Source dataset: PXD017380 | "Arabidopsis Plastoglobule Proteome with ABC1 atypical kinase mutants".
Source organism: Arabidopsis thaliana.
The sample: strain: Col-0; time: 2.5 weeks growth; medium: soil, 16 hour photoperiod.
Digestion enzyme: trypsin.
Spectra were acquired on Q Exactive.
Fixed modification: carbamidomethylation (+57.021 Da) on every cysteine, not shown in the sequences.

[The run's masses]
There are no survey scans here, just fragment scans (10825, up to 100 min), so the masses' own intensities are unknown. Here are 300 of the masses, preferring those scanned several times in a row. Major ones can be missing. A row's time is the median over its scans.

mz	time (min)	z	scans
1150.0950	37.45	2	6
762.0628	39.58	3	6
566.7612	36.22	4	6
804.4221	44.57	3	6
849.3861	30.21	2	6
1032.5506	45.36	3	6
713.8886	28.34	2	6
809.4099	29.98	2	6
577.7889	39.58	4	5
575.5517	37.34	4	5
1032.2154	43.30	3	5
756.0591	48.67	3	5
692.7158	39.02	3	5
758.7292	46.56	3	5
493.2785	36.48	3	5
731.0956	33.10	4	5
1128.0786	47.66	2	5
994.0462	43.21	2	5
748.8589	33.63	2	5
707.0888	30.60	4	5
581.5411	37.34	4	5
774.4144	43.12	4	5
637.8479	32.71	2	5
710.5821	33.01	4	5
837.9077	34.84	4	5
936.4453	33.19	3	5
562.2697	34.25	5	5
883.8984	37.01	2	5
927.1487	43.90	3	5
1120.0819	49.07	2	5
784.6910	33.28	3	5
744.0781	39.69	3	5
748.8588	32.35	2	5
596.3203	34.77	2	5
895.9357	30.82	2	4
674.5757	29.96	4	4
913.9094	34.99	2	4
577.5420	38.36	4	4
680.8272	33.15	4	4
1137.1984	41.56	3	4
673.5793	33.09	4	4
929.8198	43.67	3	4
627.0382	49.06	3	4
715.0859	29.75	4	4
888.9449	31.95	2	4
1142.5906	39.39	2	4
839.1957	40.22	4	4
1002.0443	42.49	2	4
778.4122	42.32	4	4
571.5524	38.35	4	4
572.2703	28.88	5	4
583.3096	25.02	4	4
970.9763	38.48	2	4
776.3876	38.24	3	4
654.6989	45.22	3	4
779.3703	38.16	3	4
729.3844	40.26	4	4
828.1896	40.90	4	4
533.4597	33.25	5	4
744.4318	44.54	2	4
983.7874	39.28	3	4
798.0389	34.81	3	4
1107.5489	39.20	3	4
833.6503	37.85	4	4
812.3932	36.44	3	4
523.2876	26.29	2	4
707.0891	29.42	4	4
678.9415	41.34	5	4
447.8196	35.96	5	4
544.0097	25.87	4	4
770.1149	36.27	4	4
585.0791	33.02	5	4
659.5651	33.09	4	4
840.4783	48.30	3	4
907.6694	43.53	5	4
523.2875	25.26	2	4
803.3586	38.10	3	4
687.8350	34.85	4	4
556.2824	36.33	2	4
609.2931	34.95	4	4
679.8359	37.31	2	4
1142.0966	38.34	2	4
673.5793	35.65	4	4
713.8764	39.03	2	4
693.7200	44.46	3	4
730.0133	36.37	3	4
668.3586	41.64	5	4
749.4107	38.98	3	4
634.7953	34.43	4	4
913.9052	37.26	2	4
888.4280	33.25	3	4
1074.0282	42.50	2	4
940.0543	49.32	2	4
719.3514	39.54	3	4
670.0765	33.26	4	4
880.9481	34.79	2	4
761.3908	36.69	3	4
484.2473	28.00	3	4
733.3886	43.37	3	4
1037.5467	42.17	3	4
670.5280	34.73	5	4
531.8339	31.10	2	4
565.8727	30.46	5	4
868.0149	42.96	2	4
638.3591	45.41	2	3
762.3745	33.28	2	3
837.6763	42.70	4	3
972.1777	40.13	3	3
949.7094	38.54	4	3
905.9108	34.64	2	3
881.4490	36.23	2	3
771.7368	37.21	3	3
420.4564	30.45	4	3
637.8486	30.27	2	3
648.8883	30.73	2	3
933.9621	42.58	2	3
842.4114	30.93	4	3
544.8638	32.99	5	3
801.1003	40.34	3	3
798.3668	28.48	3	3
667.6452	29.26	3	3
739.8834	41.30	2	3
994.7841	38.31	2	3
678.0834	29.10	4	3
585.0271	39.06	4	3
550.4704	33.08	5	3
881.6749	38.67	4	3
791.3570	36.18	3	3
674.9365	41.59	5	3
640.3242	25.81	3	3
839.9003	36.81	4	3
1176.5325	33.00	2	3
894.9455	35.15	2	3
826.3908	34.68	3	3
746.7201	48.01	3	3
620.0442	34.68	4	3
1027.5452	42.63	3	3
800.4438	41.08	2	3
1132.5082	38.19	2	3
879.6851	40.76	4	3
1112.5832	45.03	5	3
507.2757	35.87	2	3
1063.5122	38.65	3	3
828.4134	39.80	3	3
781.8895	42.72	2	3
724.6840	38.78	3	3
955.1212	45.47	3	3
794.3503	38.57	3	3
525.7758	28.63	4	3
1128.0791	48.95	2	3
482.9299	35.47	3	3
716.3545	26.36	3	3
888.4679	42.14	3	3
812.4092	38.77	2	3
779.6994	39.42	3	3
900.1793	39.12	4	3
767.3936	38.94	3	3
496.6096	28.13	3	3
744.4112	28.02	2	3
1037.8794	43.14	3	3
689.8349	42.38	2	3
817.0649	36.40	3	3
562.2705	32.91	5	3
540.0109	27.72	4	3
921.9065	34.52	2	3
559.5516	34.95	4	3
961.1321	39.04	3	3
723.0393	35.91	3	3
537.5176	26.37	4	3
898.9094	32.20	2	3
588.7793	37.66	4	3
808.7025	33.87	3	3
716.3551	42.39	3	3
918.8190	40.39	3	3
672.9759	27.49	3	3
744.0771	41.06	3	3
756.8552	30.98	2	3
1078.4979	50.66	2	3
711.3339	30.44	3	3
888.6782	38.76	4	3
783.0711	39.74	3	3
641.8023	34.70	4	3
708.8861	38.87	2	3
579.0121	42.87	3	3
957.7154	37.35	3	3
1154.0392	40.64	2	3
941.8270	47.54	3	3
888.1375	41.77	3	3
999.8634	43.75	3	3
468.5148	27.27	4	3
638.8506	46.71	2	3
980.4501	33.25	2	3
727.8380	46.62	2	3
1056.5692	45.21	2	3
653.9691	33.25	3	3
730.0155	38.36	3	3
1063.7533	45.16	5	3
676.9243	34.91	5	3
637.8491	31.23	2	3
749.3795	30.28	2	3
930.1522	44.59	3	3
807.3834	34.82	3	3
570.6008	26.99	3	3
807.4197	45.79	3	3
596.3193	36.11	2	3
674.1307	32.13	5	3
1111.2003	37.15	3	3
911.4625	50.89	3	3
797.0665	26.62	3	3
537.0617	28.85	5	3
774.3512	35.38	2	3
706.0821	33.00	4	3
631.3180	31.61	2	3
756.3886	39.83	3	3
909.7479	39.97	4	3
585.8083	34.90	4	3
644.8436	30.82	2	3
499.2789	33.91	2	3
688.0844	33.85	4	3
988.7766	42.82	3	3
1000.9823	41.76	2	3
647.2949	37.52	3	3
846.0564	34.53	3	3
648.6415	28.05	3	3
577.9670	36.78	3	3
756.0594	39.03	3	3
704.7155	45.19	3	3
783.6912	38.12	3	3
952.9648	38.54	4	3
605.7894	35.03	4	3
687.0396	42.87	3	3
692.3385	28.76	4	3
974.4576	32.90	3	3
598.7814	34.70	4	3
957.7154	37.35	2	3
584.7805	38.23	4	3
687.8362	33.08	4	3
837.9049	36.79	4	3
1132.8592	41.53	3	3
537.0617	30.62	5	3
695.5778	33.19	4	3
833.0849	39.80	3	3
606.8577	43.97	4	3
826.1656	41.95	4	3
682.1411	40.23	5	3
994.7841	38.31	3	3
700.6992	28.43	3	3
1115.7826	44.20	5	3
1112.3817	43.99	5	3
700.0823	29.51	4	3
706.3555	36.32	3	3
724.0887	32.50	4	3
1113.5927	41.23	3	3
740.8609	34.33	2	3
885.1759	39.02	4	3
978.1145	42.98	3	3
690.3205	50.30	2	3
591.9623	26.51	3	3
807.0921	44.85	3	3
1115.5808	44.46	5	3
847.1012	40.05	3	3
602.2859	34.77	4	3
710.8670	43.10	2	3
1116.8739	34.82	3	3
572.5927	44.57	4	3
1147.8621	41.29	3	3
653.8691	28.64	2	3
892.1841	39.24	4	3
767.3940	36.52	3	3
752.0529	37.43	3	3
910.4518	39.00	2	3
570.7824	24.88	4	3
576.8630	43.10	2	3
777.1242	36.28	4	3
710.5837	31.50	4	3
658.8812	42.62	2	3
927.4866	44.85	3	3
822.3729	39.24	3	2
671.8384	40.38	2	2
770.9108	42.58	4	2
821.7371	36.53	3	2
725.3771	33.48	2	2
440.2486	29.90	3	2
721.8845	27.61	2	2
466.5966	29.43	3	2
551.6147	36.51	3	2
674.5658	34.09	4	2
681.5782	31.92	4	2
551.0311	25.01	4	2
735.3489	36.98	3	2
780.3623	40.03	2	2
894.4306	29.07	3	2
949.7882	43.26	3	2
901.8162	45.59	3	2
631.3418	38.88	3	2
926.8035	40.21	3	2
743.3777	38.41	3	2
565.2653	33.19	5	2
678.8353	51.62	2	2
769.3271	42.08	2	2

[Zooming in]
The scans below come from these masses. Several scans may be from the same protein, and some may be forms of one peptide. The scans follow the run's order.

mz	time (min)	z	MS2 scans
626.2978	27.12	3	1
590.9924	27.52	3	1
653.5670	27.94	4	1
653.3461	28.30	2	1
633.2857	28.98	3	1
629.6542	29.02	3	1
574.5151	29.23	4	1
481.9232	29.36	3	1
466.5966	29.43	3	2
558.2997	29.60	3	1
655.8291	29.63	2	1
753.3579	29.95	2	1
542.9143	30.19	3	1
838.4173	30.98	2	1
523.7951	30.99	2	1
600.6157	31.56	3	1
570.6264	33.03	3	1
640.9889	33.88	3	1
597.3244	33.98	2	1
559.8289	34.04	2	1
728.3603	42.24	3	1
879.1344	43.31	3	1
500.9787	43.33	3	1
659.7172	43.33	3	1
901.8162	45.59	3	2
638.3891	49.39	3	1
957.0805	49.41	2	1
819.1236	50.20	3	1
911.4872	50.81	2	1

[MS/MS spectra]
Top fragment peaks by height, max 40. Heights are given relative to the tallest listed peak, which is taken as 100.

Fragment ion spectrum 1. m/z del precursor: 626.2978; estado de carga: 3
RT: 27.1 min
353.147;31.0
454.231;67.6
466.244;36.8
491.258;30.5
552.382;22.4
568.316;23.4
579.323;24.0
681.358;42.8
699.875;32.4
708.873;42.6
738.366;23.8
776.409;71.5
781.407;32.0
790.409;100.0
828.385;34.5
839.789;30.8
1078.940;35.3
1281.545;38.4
Peak identities: 454.23: y4 | 466.24: int. LSHQ | 579.32: b5 | 681.36: y6 | 828.39: y7 | 1281.55: y11-NH3
Best candidate: LLSHQPDEEM(+15.99)NLYSGK
Est. probability: 90%
Lower-ranked matches: -
Protein: Calcium-dependent lipid-binding family protein (At1g48090, A0A1P8AMQ1)

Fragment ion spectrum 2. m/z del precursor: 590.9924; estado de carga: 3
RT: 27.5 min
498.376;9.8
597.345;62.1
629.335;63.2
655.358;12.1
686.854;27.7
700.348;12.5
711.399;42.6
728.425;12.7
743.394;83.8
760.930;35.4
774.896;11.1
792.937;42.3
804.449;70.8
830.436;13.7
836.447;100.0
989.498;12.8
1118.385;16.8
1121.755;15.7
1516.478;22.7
Peak identities: 597.35: y10-CH4SO(2+) | 629.34: y10(2+) | 686.85: y11(2+) | 711.40: y12-CH4SO(2+) | 743.39: y12(2+) | 760.93: y13-CH4SO(2+) | 792.94: y13(2+) | 804.45: y14-CH4SO(2+) | 836.45: y14(2+)
Best candidate: VSVLDIRPNTKPEM(+15.99)R
Est. probability: 90%
Lower-ranked matches: -
Protein: Calcium-dependent lipid-binding family protein (At1g48090, A0A1P8AMQ1)

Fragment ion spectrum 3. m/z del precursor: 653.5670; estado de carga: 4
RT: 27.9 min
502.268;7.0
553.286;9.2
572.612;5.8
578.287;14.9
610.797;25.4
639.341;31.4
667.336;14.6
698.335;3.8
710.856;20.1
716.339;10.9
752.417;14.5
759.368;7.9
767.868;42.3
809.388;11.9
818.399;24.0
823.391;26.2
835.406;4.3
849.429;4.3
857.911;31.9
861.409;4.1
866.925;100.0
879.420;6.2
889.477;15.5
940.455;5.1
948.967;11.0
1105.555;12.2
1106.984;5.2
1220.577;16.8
Peak identities: 502.27: y4 | 553.29: y9(2+) | 578.29: y15(3+) | 610.80: y10(2+) | 639.34: y5 | 667.34: y11(2+) | 698.34: b7-H2O | 710.86: y12(2+) | 716.34: b7 | 752.42: y6 | 759.37: y13-NH3(2+) | 767.87: y13(2+) | 809.39: y14-H2O(2+) | 818.40: y14(2+) | 857.91: y15-H2O(2+) | 861.41: b8-H2O | 866.93: y15(2+) | 879.42: b8 | 889.48: y7 | 1105.56: y9 | 1220.58: y10
Best candidate: VLSTGEEYPTNSLDSEHIHQAQR
Est. probability: 99%
Lower-ranked matches: -
Protein: hypothetical protein (AT9943_LOCUS15273, A0A7G2EYQ5)

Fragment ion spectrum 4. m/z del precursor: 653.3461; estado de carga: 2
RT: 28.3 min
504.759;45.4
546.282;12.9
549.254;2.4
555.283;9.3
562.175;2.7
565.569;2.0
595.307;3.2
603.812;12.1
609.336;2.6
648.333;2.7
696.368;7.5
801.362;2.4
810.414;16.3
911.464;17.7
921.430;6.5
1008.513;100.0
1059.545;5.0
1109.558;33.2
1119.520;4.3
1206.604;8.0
Peak identities: 504.76: y9(2+) | 546.28: y10-H2O(2+) | 555.28: y10(2+) | 603.81: y11(2+) | 609.34: y5 | 696.37: y6 | 810.41: y7 | 911.46: y8 | 1008.51: y9 | 1109.56: y10 | 1206.60: y11
Best candidate: VPTPTNSYTGIR
Est. probability: 99%
Lower-ranked matches: -
Protein: Catalase-3 (CAT3, Q42547)

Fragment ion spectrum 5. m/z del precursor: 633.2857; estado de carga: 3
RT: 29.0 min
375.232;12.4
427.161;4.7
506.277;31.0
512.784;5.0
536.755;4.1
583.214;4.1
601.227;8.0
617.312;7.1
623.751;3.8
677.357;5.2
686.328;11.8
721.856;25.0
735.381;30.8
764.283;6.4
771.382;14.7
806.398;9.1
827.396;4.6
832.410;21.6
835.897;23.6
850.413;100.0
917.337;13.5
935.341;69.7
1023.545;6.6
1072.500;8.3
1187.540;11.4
Peak identities: 375.23: y3 | 506.28: y4 | 583.21: b6-H2O | 601.23: b6 | 617.31: y5-NH3 | 623.75: b12-H2O(2+) | 735.38: y6 | 764.28: b7 | 832.41: y7-H2O | 850.41: y7 | 917.34: b9-H2O | 935.34: b9
Best candidate: SSSSHDYNGIDTQMSIR
Est. probability: 90%
Lower-ranked matches: -
Protein: Calcium-dependent lipid-binding family protein (At1g48090, A0A1P8AMQ1)

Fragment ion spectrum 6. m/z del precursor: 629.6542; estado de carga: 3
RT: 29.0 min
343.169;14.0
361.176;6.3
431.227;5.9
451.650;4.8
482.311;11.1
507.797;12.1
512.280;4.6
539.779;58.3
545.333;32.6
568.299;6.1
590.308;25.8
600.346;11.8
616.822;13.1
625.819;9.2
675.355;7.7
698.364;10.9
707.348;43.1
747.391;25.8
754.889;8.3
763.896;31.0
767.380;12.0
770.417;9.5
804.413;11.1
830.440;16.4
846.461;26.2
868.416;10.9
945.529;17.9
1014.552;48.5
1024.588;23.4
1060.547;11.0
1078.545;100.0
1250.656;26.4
Peak identities: 343.17: b4-H2O | 361.18: b4 | 539.78: y9(2+) | 590.31: y10(2+) | 616.82: y11-H2O(2+) | 625.82: y11(2+) | 675.36: y12-CH4SO(2+) | 707.35: y12(2+) | 754.89: y13-H2O(2+) | 763.90: y13(2+) | 804.41: y14-H2O(2+) | 868.42: y7 | 1014.55: y9-CH4SO | 1060.55: y9-H2O | 1078.55: y9 | 1250.66: y11
Best candidate: SSSVLYATPLSM(+15.99)KEETK
Est. probability: 90%
Lower-ranked matches: -
Protein: ABC transporter G family member 7 (ABCG7, Q9ZU35)

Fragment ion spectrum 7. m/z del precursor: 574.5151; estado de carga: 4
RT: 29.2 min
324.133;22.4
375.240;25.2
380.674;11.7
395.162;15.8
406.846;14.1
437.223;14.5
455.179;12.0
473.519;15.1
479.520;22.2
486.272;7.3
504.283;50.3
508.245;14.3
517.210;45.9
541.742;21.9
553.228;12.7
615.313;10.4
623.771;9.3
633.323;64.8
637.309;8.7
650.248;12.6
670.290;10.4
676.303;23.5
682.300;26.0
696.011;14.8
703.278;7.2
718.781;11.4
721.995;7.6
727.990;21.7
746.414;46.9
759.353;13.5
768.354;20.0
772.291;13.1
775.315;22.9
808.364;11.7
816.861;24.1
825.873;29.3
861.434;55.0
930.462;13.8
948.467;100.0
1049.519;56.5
Peak identities: none made
Best candidate: unassigned

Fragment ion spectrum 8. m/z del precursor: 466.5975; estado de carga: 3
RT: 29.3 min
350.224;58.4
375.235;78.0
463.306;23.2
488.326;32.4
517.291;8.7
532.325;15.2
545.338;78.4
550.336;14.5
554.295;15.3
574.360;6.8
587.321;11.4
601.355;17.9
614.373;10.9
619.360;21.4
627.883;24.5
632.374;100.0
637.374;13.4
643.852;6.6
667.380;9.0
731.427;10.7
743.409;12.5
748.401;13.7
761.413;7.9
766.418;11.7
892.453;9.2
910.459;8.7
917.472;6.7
Peak identities: 350.22: b3 | 375.24: y3 | 463.31: b4 | 488.33: y4 | 532.33: b5-H2O | 545.34: y5 | 550.34: b5 | 614.37: y6-H2O | 619.36: b6-H2O | 632.37: y6 | 637.37: b6 | 743.41: y7-H2O | 748.40: b7-H2O | 761.41: y7 | 766.42: b7 | 892.45: b9-H2O | 910.46: b9 | 917.47: y9-H2O
Best candidate: VHLISSESGLTVR
Est. probability: 98%
Lower-ranked matches: -
Protein: Calcium-dependent lipid-binding family protein (At1g48090, A0A1P8AMQ1)

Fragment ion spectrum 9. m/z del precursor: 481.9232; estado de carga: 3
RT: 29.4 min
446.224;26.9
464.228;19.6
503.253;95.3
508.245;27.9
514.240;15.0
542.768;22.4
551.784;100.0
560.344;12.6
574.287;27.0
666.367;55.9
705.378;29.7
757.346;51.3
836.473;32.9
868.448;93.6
Peak identities: 446.22: y4-H2O | 464.23: y4 | 503.25: y8(2+) | 542.77: y9-H2O(2+) | 551.78: y9(2+) | 574.29: y5-H2O | 705.38: y6 | 868.45: y7
Best candidate: ELVPHYLQESTK
Est. probability: 90%
Lower-ranked matches: -
Protein: Guanine nucleotide exchange factor SPIKE 1 (SPK1, Q8SAB7)

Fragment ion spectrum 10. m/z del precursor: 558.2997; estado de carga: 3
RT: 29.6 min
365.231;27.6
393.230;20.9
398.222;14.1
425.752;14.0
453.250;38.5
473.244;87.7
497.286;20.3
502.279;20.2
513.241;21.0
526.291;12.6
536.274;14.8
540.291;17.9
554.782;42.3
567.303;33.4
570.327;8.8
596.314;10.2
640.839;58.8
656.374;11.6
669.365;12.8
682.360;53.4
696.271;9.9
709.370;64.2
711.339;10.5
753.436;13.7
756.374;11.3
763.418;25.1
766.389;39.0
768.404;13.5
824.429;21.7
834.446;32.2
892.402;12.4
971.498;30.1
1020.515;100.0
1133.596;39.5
Peak identities: 365.23: a4 | 393.23: b4 | 398.22: int. LHF | 453.25: y8(2+) | 473.24: y12(3+) | 536.27: y4 | 540.29: b5 | 567.30: y10(2+) | 640.84: y11(2+) | 682.36: b13(2+) | 709.37: y12(2+) | 763.42: y6 | 768.40: b7 | 834.45: y7 | 1020.52: y9 | 1133.60: y10
Best candidate: AALHFIDAAARPEYK
Est. probability: 99%
Lower-ranked matches: -
Protein: Calcium-transporting ATPase 4, plasma membrane-type (ACA4, O22218)

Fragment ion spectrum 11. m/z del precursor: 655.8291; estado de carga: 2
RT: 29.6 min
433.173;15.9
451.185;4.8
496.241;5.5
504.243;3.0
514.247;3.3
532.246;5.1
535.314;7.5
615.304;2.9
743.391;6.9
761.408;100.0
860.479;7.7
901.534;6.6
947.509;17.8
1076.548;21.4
Peak identities: 433.17: b4-H2O | 451.19: b4 | 532.25: b5-H2O | 535.31: y5 | 615.30: int. PESSIT | 743.39: y7-H2O | 761.41: y7 | 860.48: y8 | 947.51: y9 | 1076.55: y10
Best candidate: SFESVPESSITK
Est. probability: 90%
Lower-ranked matches: -
Protein: Probable inactive ATP-dependent zinc metalloprotease FTSHI 5, chloroplastic (FTSHI5, F4J3N2)

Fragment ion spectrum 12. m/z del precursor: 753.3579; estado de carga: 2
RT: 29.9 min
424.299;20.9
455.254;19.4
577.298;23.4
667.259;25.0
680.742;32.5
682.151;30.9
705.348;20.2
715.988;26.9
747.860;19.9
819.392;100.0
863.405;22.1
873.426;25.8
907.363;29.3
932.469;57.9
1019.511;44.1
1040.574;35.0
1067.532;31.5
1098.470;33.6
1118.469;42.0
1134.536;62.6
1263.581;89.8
Peak identities: 577.30: y5 | 705.35: y6 | 819.39: y7 | 932.47: y8 | 1019.51: y9 | 1134.54: y10 | 1263.58: y11
Best candidate: EIEDSLNQSDISR
Est. probability: 99%
Lower-ranked matches: -
Protein: ABC transporter C family member 1 (ABCC1, Q9C8G9)

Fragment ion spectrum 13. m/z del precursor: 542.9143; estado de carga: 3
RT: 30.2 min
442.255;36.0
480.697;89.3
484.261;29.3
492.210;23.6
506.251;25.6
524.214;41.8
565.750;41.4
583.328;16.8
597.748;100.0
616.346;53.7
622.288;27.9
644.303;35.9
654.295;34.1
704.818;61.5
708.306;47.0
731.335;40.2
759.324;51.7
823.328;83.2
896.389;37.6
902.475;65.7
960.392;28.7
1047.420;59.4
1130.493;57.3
Peak identities: 480.70: y8(2+) | 524.21: y9(2+) | 565.75: y10-CH4SO(2+) | 597.75: y10(2+) | 622.29: y11-CH4SO(2+) | 644.30: y6-CH4SO | 654.30: y11(2+) | 704.82: y12(2+) | 708.31: y6 | 731.34: y13-H2O(2+) | 823.33: y7 | 896.39: y8-CH4SO | 960.39: y8 | 1047.42: y9 | 1130.49: y10-CH4SO
Best candidate: FATIFSHDSDSM(+15.99)PR
Est. probability: 99%
Lower-ranked matches: -
Protein: Protein ROOT HAIR DEFECTIVE 3 (RHD3, P93042)

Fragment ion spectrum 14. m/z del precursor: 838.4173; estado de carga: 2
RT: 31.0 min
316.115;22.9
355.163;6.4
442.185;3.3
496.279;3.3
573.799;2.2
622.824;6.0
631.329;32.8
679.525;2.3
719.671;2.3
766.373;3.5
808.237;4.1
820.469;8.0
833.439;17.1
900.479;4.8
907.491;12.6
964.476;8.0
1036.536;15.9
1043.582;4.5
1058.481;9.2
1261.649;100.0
Peak identities: 316.12: b3 | 355.16: int. PQE | 496.28: y4 | 573.80: y10-H2O(2+) | 631.33: y11(2+) | 820.47: y7 | 907.49: y8 | 1036.54: y9 | 1261.65: y11
Best candidate: EDAVPQESPNISYVK
Est. probability: 90%
Lower-ranked matches: -
Protein: Sucrose-phosphate synthase 4 (SPS4, F4JLK2)

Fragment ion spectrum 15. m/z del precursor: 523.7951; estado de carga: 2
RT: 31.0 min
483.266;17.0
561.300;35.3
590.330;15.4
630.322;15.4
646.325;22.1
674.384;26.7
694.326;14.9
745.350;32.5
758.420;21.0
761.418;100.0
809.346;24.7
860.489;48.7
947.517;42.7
Peak identities: 561.30: y5 | 674.38: y6 | 761.42: y7 | 860.49: y8 | 947.52: y9
Best candidate: VSVSLSEGIR
Est. probability: 99%
Lower-ranked matches: -
Protein: Calcium-transporting ATPase 4, plasma membrane-type (ACA4, O22218)

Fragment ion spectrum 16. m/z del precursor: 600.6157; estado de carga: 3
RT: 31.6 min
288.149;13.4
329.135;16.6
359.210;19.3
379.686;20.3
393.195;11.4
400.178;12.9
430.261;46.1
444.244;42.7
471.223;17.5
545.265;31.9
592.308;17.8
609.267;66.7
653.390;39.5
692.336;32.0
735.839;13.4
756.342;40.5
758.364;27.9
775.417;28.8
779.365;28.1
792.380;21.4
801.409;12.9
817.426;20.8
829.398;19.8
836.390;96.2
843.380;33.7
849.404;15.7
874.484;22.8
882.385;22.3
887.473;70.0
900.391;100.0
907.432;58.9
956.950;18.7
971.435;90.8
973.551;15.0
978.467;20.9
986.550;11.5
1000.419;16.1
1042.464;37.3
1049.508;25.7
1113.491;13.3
Peak identities: 393.20: y3 | 609.27: y5 | 692.34: y6-CH4SO | 756.34: y6 | 758.36: b8 | 779.37: y7-CH4SO | 801.41: a9 | 829.40: b9 | 836.39: y8-CH4SO | 843.38: y7 | 882.39: y8-H2O | 900.39: y8 | 907.43: y9-CH4SO | 971.44: y9 | 978.47: y10-CH4SO | 1042.46: y10 | 1049.51: y11-CH4SO | 1113.49: y11
Best candidate: SSLAAEQAAAGSFDTAM(+15.99)R
Est. probability: 90%
Lower-ranked matches: -
Protein: Coatomer subunit alpha-2 (At2g21390, Q9SJT9) (or a close relative)

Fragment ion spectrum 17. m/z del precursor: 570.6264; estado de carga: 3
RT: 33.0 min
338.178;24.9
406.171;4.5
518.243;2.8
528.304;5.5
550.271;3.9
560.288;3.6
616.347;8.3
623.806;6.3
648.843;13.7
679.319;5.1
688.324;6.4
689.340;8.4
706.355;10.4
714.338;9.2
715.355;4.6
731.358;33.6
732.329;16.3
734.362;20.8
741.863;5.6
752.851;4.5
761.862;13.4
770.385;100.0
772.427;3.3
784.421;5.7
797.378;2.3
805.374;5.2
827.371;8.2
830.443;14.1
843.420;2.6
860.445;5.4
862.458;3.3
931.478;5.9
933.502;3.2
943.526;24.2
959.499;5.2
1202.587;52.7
Peak identities: 338.18: y2 | 648.84: y10(2+) | 706.36: y11(2+) | 741.86: y12(2+) | 761.86: y13-NH3(2+) | 770.39: y13(2+) | 827.37: y6
Best candidate: AVGADSLLRPYNDYR
Est. probability: 90%
Lower-ranked matches: -
Protein: Calcium-dependent lipid-binding family protein (At1g48090, A0A1P8AMQ1)

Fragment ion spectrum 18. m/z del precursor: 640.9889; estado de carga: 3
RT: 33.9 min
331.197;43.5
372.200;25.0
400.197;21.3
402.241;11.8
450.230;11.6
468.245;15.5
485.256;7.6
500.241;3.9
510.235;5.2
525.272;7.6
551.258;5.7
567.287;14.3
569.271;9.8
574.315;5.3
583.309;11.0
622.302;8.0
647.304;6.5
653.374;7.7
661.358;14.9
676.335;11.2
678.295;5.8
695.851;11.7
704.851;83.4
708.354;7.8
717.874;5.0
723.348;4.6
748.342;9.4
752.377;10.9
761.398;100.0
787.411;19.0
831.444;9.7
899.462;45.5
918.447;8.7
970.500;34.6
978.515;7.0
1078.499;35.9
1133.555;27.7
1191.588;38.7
Peak identities: 331.20: y3 | 402.24: y4 | 450.23: y9(2+) | 567.29: y11(2+) | 574.32: y6 | 622.30: b12-NH3(2+) | 661.36: y7 | 676.34: y13(2+) | 695.85: y14-H2O(2+) | 704.85: y14(2+) | 752.38: y15-H2O(2+) | 761.40: y15(2+) | 899.46: y9 | 970.50: y10 | 1133.56: y11
Best candidate: ADNVLGAFYAHTSTAAPSK
Est. probability: 99%
Lower-ranked matches: -
Protein: Calcium-dependent lipid-binding family protein (At1g48090, A0A1P8AMQ1)

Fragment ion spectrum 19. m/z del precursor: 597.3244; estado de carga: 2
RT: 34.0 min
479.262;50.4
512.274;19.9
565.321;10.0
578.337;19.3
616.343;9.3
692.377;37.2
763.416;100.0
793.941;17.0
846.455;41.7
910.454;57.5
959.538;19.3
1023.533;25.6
Peak identities: 479.26: y4 | 512.27: y9(2+) | 578.34: y5 | 692.38: y6 | 763.42: y7 | 846.46: y8-CH4SO | 910.45: y8 | 959.54: y9-CH4SO | 1023.53: y9
Best candidate: GILM(+15.99)ANVFQGK
Est. probability: 99%
Lower-ranked matches: -
Protein: Inorganic phosphate transporter 2-1, chloroplastic (PHT2-1, Q38954)

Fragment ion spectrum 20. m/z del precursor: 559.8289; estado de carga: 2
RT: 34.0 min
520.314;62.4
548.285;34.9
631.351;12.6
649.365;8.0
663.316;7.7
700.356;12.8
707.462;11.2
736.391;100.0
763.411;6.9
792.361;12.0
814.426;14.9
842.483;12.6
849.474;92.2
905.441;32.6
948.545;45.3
Peak identities: 520.31: y4 | 631.35: y5-H2O | 649.37: y5 | 736.39: y6 | 849.47: y7 | 948.55: y8
Best candidate: GIVLSEPLYK
Est. probability: 99%
Lower-ranked matches: -
Protein: Calcium-dependent lipid-binding family protein (At1g48090, A0A1P8AMQ1)

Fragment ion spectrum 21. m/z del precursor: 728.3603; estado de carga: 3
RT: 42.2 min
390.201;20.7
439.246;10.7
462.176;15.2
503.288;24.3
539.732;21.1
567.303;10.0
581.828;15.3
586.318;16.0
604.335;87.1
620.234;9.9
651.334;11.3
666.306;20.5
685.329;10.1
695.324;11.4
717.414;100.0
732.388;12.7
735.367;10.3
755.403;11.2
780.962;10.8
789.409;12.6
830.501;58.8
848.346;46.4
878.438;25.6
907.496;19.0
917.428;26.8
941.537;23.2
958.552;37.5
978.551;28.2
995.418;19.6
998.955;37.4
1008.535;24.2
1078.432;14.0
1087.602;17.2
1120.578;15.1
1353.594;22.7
Peak identities: 390.20: y3 | 503.29: y4 | 586.32: y5-H2O | 604.34: y5 | 620.23: b6 | 717.41: y6 | 830.50: y7 | 848.35: b8 | 941.54: y8-NH3 | 958.55: y8 | 995.42: b9 | 1087.60: y9
Best candidate: M(+15.99)ANETGLDFTEQIITLENK
Est. probability: 99%
Lower-ranked matches: -
Protein: Acetyl-coenzyme A carboxylase carboxyl transferase subunit alpha, chloroplastic (CAC3, Q9LD43)

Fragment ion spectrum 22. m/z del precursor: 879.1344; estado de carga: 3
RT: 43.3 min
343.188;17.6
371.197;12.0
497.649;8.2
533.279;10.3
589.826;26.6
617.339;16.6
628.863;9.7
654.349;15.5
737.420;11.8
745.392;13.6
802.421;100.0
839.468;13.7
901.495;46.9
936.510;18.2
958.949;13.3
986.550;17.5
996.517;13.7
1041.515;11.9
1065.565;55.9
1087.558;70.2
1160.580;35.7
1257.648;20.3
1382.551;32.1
Peak identities: 371.20: y3-NH3 | 617.34: y6 | 737.42: b7 | 745.39: y7 | 802.42: y8 | 901.50: y9 | 936.51: b9 | 1065.57: b10 | 1087.56: y10 | 1257.65: y12
Best candidate: VPVVNVEAQELEAGLWVGQSAANVR
Est. probability: 90%
Lower-ranked matches: -
Protein: Probable inactive ATP-dependent zinc metalloprotease FTSHI 5, chloroplastic (FTSHI5, F4J3N2)

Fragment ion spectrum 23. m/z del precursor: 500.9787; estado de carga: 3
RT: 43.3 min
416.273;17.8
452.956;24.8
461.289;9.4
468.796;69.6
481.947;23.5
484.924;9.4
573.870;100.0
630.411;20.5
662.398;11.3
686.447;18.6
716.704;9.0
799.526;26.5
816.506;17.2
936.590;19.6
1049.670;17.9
Peak identities: 452.96: y12(3+) | 461.29: int. LPLH | 468.80: y8(2+) | 573.87: y10(2+) | 630.41: y11(2+) | 686.45: y6 | 799.53: y7 | 936.59: y8 | 1049.67: y9
Best candidate: SGPLPLHLLEILAK
Est. probability: 90%
Lower-ranked matches: -
Protein: sn-2 acyl-lipid omega-3 desaturase (ferredoxin), chloroplastic (FAD7, P46310)

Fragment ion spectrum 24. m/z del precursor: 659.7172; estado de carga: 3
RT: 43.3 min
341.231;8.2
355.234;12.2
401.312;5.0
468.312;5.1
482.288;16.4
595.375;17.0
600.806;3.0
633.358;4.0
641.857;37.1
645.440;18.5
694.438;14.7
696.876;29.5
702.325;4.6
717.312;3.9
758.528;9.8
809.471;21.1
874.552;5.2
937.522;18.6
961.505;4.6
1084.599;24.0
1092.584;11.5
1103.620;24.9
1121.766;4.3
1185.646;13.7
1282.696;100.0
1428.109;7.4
Peak identities: 355.23: b3 | 468.31: b4 | 482.29: y4 | 595.38: y5 | 641.86: y11(2+) | 694.44: y6 | 696.88: y12-H2O(2+) | 809.47: y7 | 937.52: y8 | 1084.60: y9 | 1185.65: y10 | 1282.70: y11
Best candidate: LLQLVQPTFQDVLGHLR
Est. probability: 99%
Lower-ranked matches: -
Protein: Protein ROOT HAIR DEFECTIVE 3 (RHD3, P93042)

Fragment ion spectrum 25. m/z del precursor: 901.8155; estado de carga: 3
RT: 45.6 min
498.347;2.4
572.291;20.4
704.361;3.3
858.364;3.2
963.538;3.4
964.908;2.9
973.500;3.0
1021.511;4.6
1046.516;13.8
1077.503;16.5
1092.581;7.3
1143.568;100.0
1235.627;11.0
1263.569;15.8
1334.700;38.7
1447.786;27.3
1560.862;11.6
Peak identities: 572.29: y11(2+) | 704.36: y6 | 1046.52: y10 | 1092.58: b10 | 1143.57: y11 | 1334.70: b12 | 1447.79: b13 | 1560.86: b14
Best candidate: VIDVTALQHDLELLPGGDLTEIGER
Est. probability: 90%
Lower-ranked matches: -
Protein: ABC transporter C family member 1 (ABCC1, Q9C8G9)

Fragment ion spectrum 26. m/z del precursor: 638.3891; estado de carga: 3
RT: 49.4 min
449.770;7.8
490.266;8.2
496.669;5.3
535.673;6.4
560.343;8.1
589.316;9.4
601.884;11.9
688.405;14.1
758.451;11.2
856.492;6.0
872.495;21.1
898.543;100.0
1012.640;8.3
Peak identities: 490.27: y4 | 688.41: y6 | 898.54: y8
Best candidate: VFLSILQTIPLVVVESR
Est. probability: 90%
Lower-ranked matches: -
Protein: Coatomer subunit alpha-2 (At2g21390, Q9SJT9)

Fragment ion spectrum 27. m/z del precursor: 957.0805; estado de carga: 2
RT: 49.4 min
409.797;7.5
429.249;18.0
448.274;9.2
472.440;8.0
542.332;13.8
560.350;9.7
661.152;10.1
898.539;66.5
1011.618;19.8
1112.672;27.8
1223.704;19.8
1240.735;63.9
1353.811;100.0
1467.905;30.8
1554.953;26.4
Peak identities: 429.25: b4-H2O | 542.33: b5-H2O | 560.35: b5 | 898.54: y8 | 1011.62: y9 | 1112.67: b10 | 1223.70: y11-NH3 | 1240.74: y11 | 1353.81: y12
Best candidate: VFLSILQTIPLVVVESR
Est. probability: 90%
Lower-ranked matches: -
Protein: Coatomer subunit alpha-2 (At2g21390, Q9SJT9)

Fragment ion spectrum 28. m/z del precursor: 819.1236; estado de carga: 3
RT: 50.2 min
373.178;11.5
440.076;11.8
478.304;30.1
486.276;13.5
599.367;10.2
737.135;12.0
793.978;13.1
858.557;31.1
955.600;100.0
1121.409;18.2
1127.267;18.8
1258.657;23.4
Peak identities: 373.18: int. LGDS | 478.30: y9(2+) | 486.28: b5 | 599.37: b6 | 858.56: y8 | 955.60: y9 | 1258.66: b13
Best candidate: PGFAILGDSITEGLEPPALGILFK
Est. probability: 60%
Lower-ranked matches: anything else, probability 40%
Protein: Calcium-dependent lipid-binding family protein (At1g48090, A0A1P8AMQ1), if the peptide is right

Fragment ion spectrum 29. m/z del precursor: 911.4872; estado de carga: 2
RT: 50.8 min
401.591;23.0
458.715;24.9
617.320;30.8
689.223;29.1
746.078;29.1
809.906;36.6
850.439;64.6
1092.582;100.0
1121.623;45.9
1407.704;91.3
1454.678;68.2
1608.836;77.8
Peak identities: 617.32: b6 | 850.44: y8 | 1092.58: y10 | 1407.70: y13
Best candidate: ITSISDIIEGFASEALR
Est. probability: 90%
Lower-ranked matches: -
Protein: Calcium-transporting ATPase 4, plasma membrane-type (ACA4, O22218)

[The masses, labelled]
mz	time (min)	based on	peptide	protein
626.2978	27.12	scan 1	LLSHQPDEEM(+15.99)NLYSGK	Calcium-dependent lipid-binding family protein (A0A1P8AMQ1)
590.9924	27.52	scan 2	VSVLDIRPNTKPEM(+15.99)R	Calcium-dependent lipid-binding family protein (A0A1P8AMQ1)
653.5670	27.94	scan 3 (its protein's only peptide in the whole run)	VLSTGEEYPTNSLDSEHIHQAQR	hypothetical protein (A0A7G2EYQ5) (rests on one peptide)
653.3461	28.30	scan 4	VPTPTNSYTGIR	CAT3
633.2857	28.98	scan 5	SSSSHDYNGIDTQMSIR	Calcium-dependent lipid-binding family protein (A0A1P8AMQ1)
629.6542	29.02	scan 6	SSSVLYATPLSM(+15.99)KEETK	ABCG7
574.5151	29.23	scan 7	unknown	-
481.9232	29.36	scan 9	ELVPHYLQESTK	SPK1
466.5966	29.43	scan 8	VHLISSESGLTVR	Calcium-dependent lipid-binding family protein (A0A1P8AMQ1)
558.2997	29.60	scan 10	AALHFIDAAARPEYK	ACA4
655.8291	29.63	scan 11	SFESVPESSITK	FTSHI5
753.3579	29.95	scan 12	EIEDSLNQSDISR	ABCC1
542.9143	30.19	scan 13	FATIFSHDSDSM(+15.99)PR	RHD3
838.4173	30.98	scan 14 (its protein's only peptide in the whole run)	EDAVPQESPNISYVK	SPS4 (rests on one peptide)
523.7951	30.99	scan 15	VSVSLSEGIR	ACA4
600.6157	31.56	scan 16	SSLAAEQAAAGSFDTAM(+15.99)R	At2g21390 (or a close relative)
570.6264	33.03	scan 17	AVGADSLLRPYNDYR	Calcium-dependent lipid-binding family protein (A0A1P8AMQ1)
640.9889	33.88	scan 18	ADNVLGAFYAHTSTAAPSK	Calcium-dependent lipid-binding family protein (A0A1P8AMQ1)
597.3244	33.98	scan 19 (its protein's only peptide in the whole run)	GILM(+15.99)ANVFQGK	PHT2-1 (rests on one peptide)
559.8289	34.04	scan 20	GIVLSEPLYK	Calcium-dependent lipid-binding family protein (A0A1P8AMQ1)
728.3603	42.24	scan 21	M(+15.99)ANETGLDFTEQIITLENK	CAC3
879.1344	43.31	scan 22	VPVVNVEAQELEAGLWVGQSAANVR	FTSHI5
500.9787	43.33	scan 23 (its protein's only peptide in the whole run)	SGPLPLHLLEILAK	FAD7 (rests on one peptide)
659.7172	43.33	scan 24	LLQLVQPTFQDVLGHLR	RHD3
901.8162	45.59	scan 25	VIDVTALQHDLELLPGGDLTEIGER	ABCC1
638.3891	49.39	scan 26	VFLSILQTIPLVVVESR	At2g21390
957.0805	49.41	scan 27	VFLSILQTIPLVVVESR	At2g21390
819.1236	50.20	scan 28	PGFAILGDSITEGLEPPALGILFK (uncertain)	Calcium-dependent lipid-binding family protein (A0A1P8AMQ1), if the peptide is right
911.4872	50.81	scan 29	ITSISDIIEGFASEALR	ACA4

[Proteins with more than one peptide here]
- Scans 1, 2, 5, 8, 17, 18 and 20: 7 peptides of Calcium-dependent lipid-binding family protein (At1g48090, A0A1P8AMQ1). These scans cover residues 519-534, 1057-1069, 1205-1221, 1669-1683, 1791-1800, 2214-2232 and 3960-3974 of its 4173 residues. Scan 28 may belong here too.
- Scans 10, 15 and 29: 3 peptides of Calcium-transporting ATPase 4, plasma membrane-type (ACA4, O22218). These scans cover residues 69-83, 125-134 and 603-619 of its 1030 residues.
- Scans 11 and 22: 2 peptides of Probable inactive ATP-dependent zinc metalloprotease FTSHI 5, chloroplastic (FTSHI5, F4J3N2). These scans cover residues 329-340 and 843-867 of its 1320 residues.
- Scans 12 and 25: 2 peptides of ABC transporter C family member 1 (ABCC1, Q9C8G9). These scans cover residues 712-736 and 1566-1578 of its 1622 residues.
- Scans 13 and 24: 2 peptides of Protein ROOT HAIR DEFECTIVE 3 (RHD3, P93042). These scans cover residues 359-375 and 547-560 of its 802 residues.
- Scans 16, 26 and 27: 2 peptides of Coatomer subunit alpha-2 (At2g21390, Q9SJT9). These scans cover residues 919-936 and 1025-1041 of its 1218 residues. 1 of the peptides could also come from a close relative.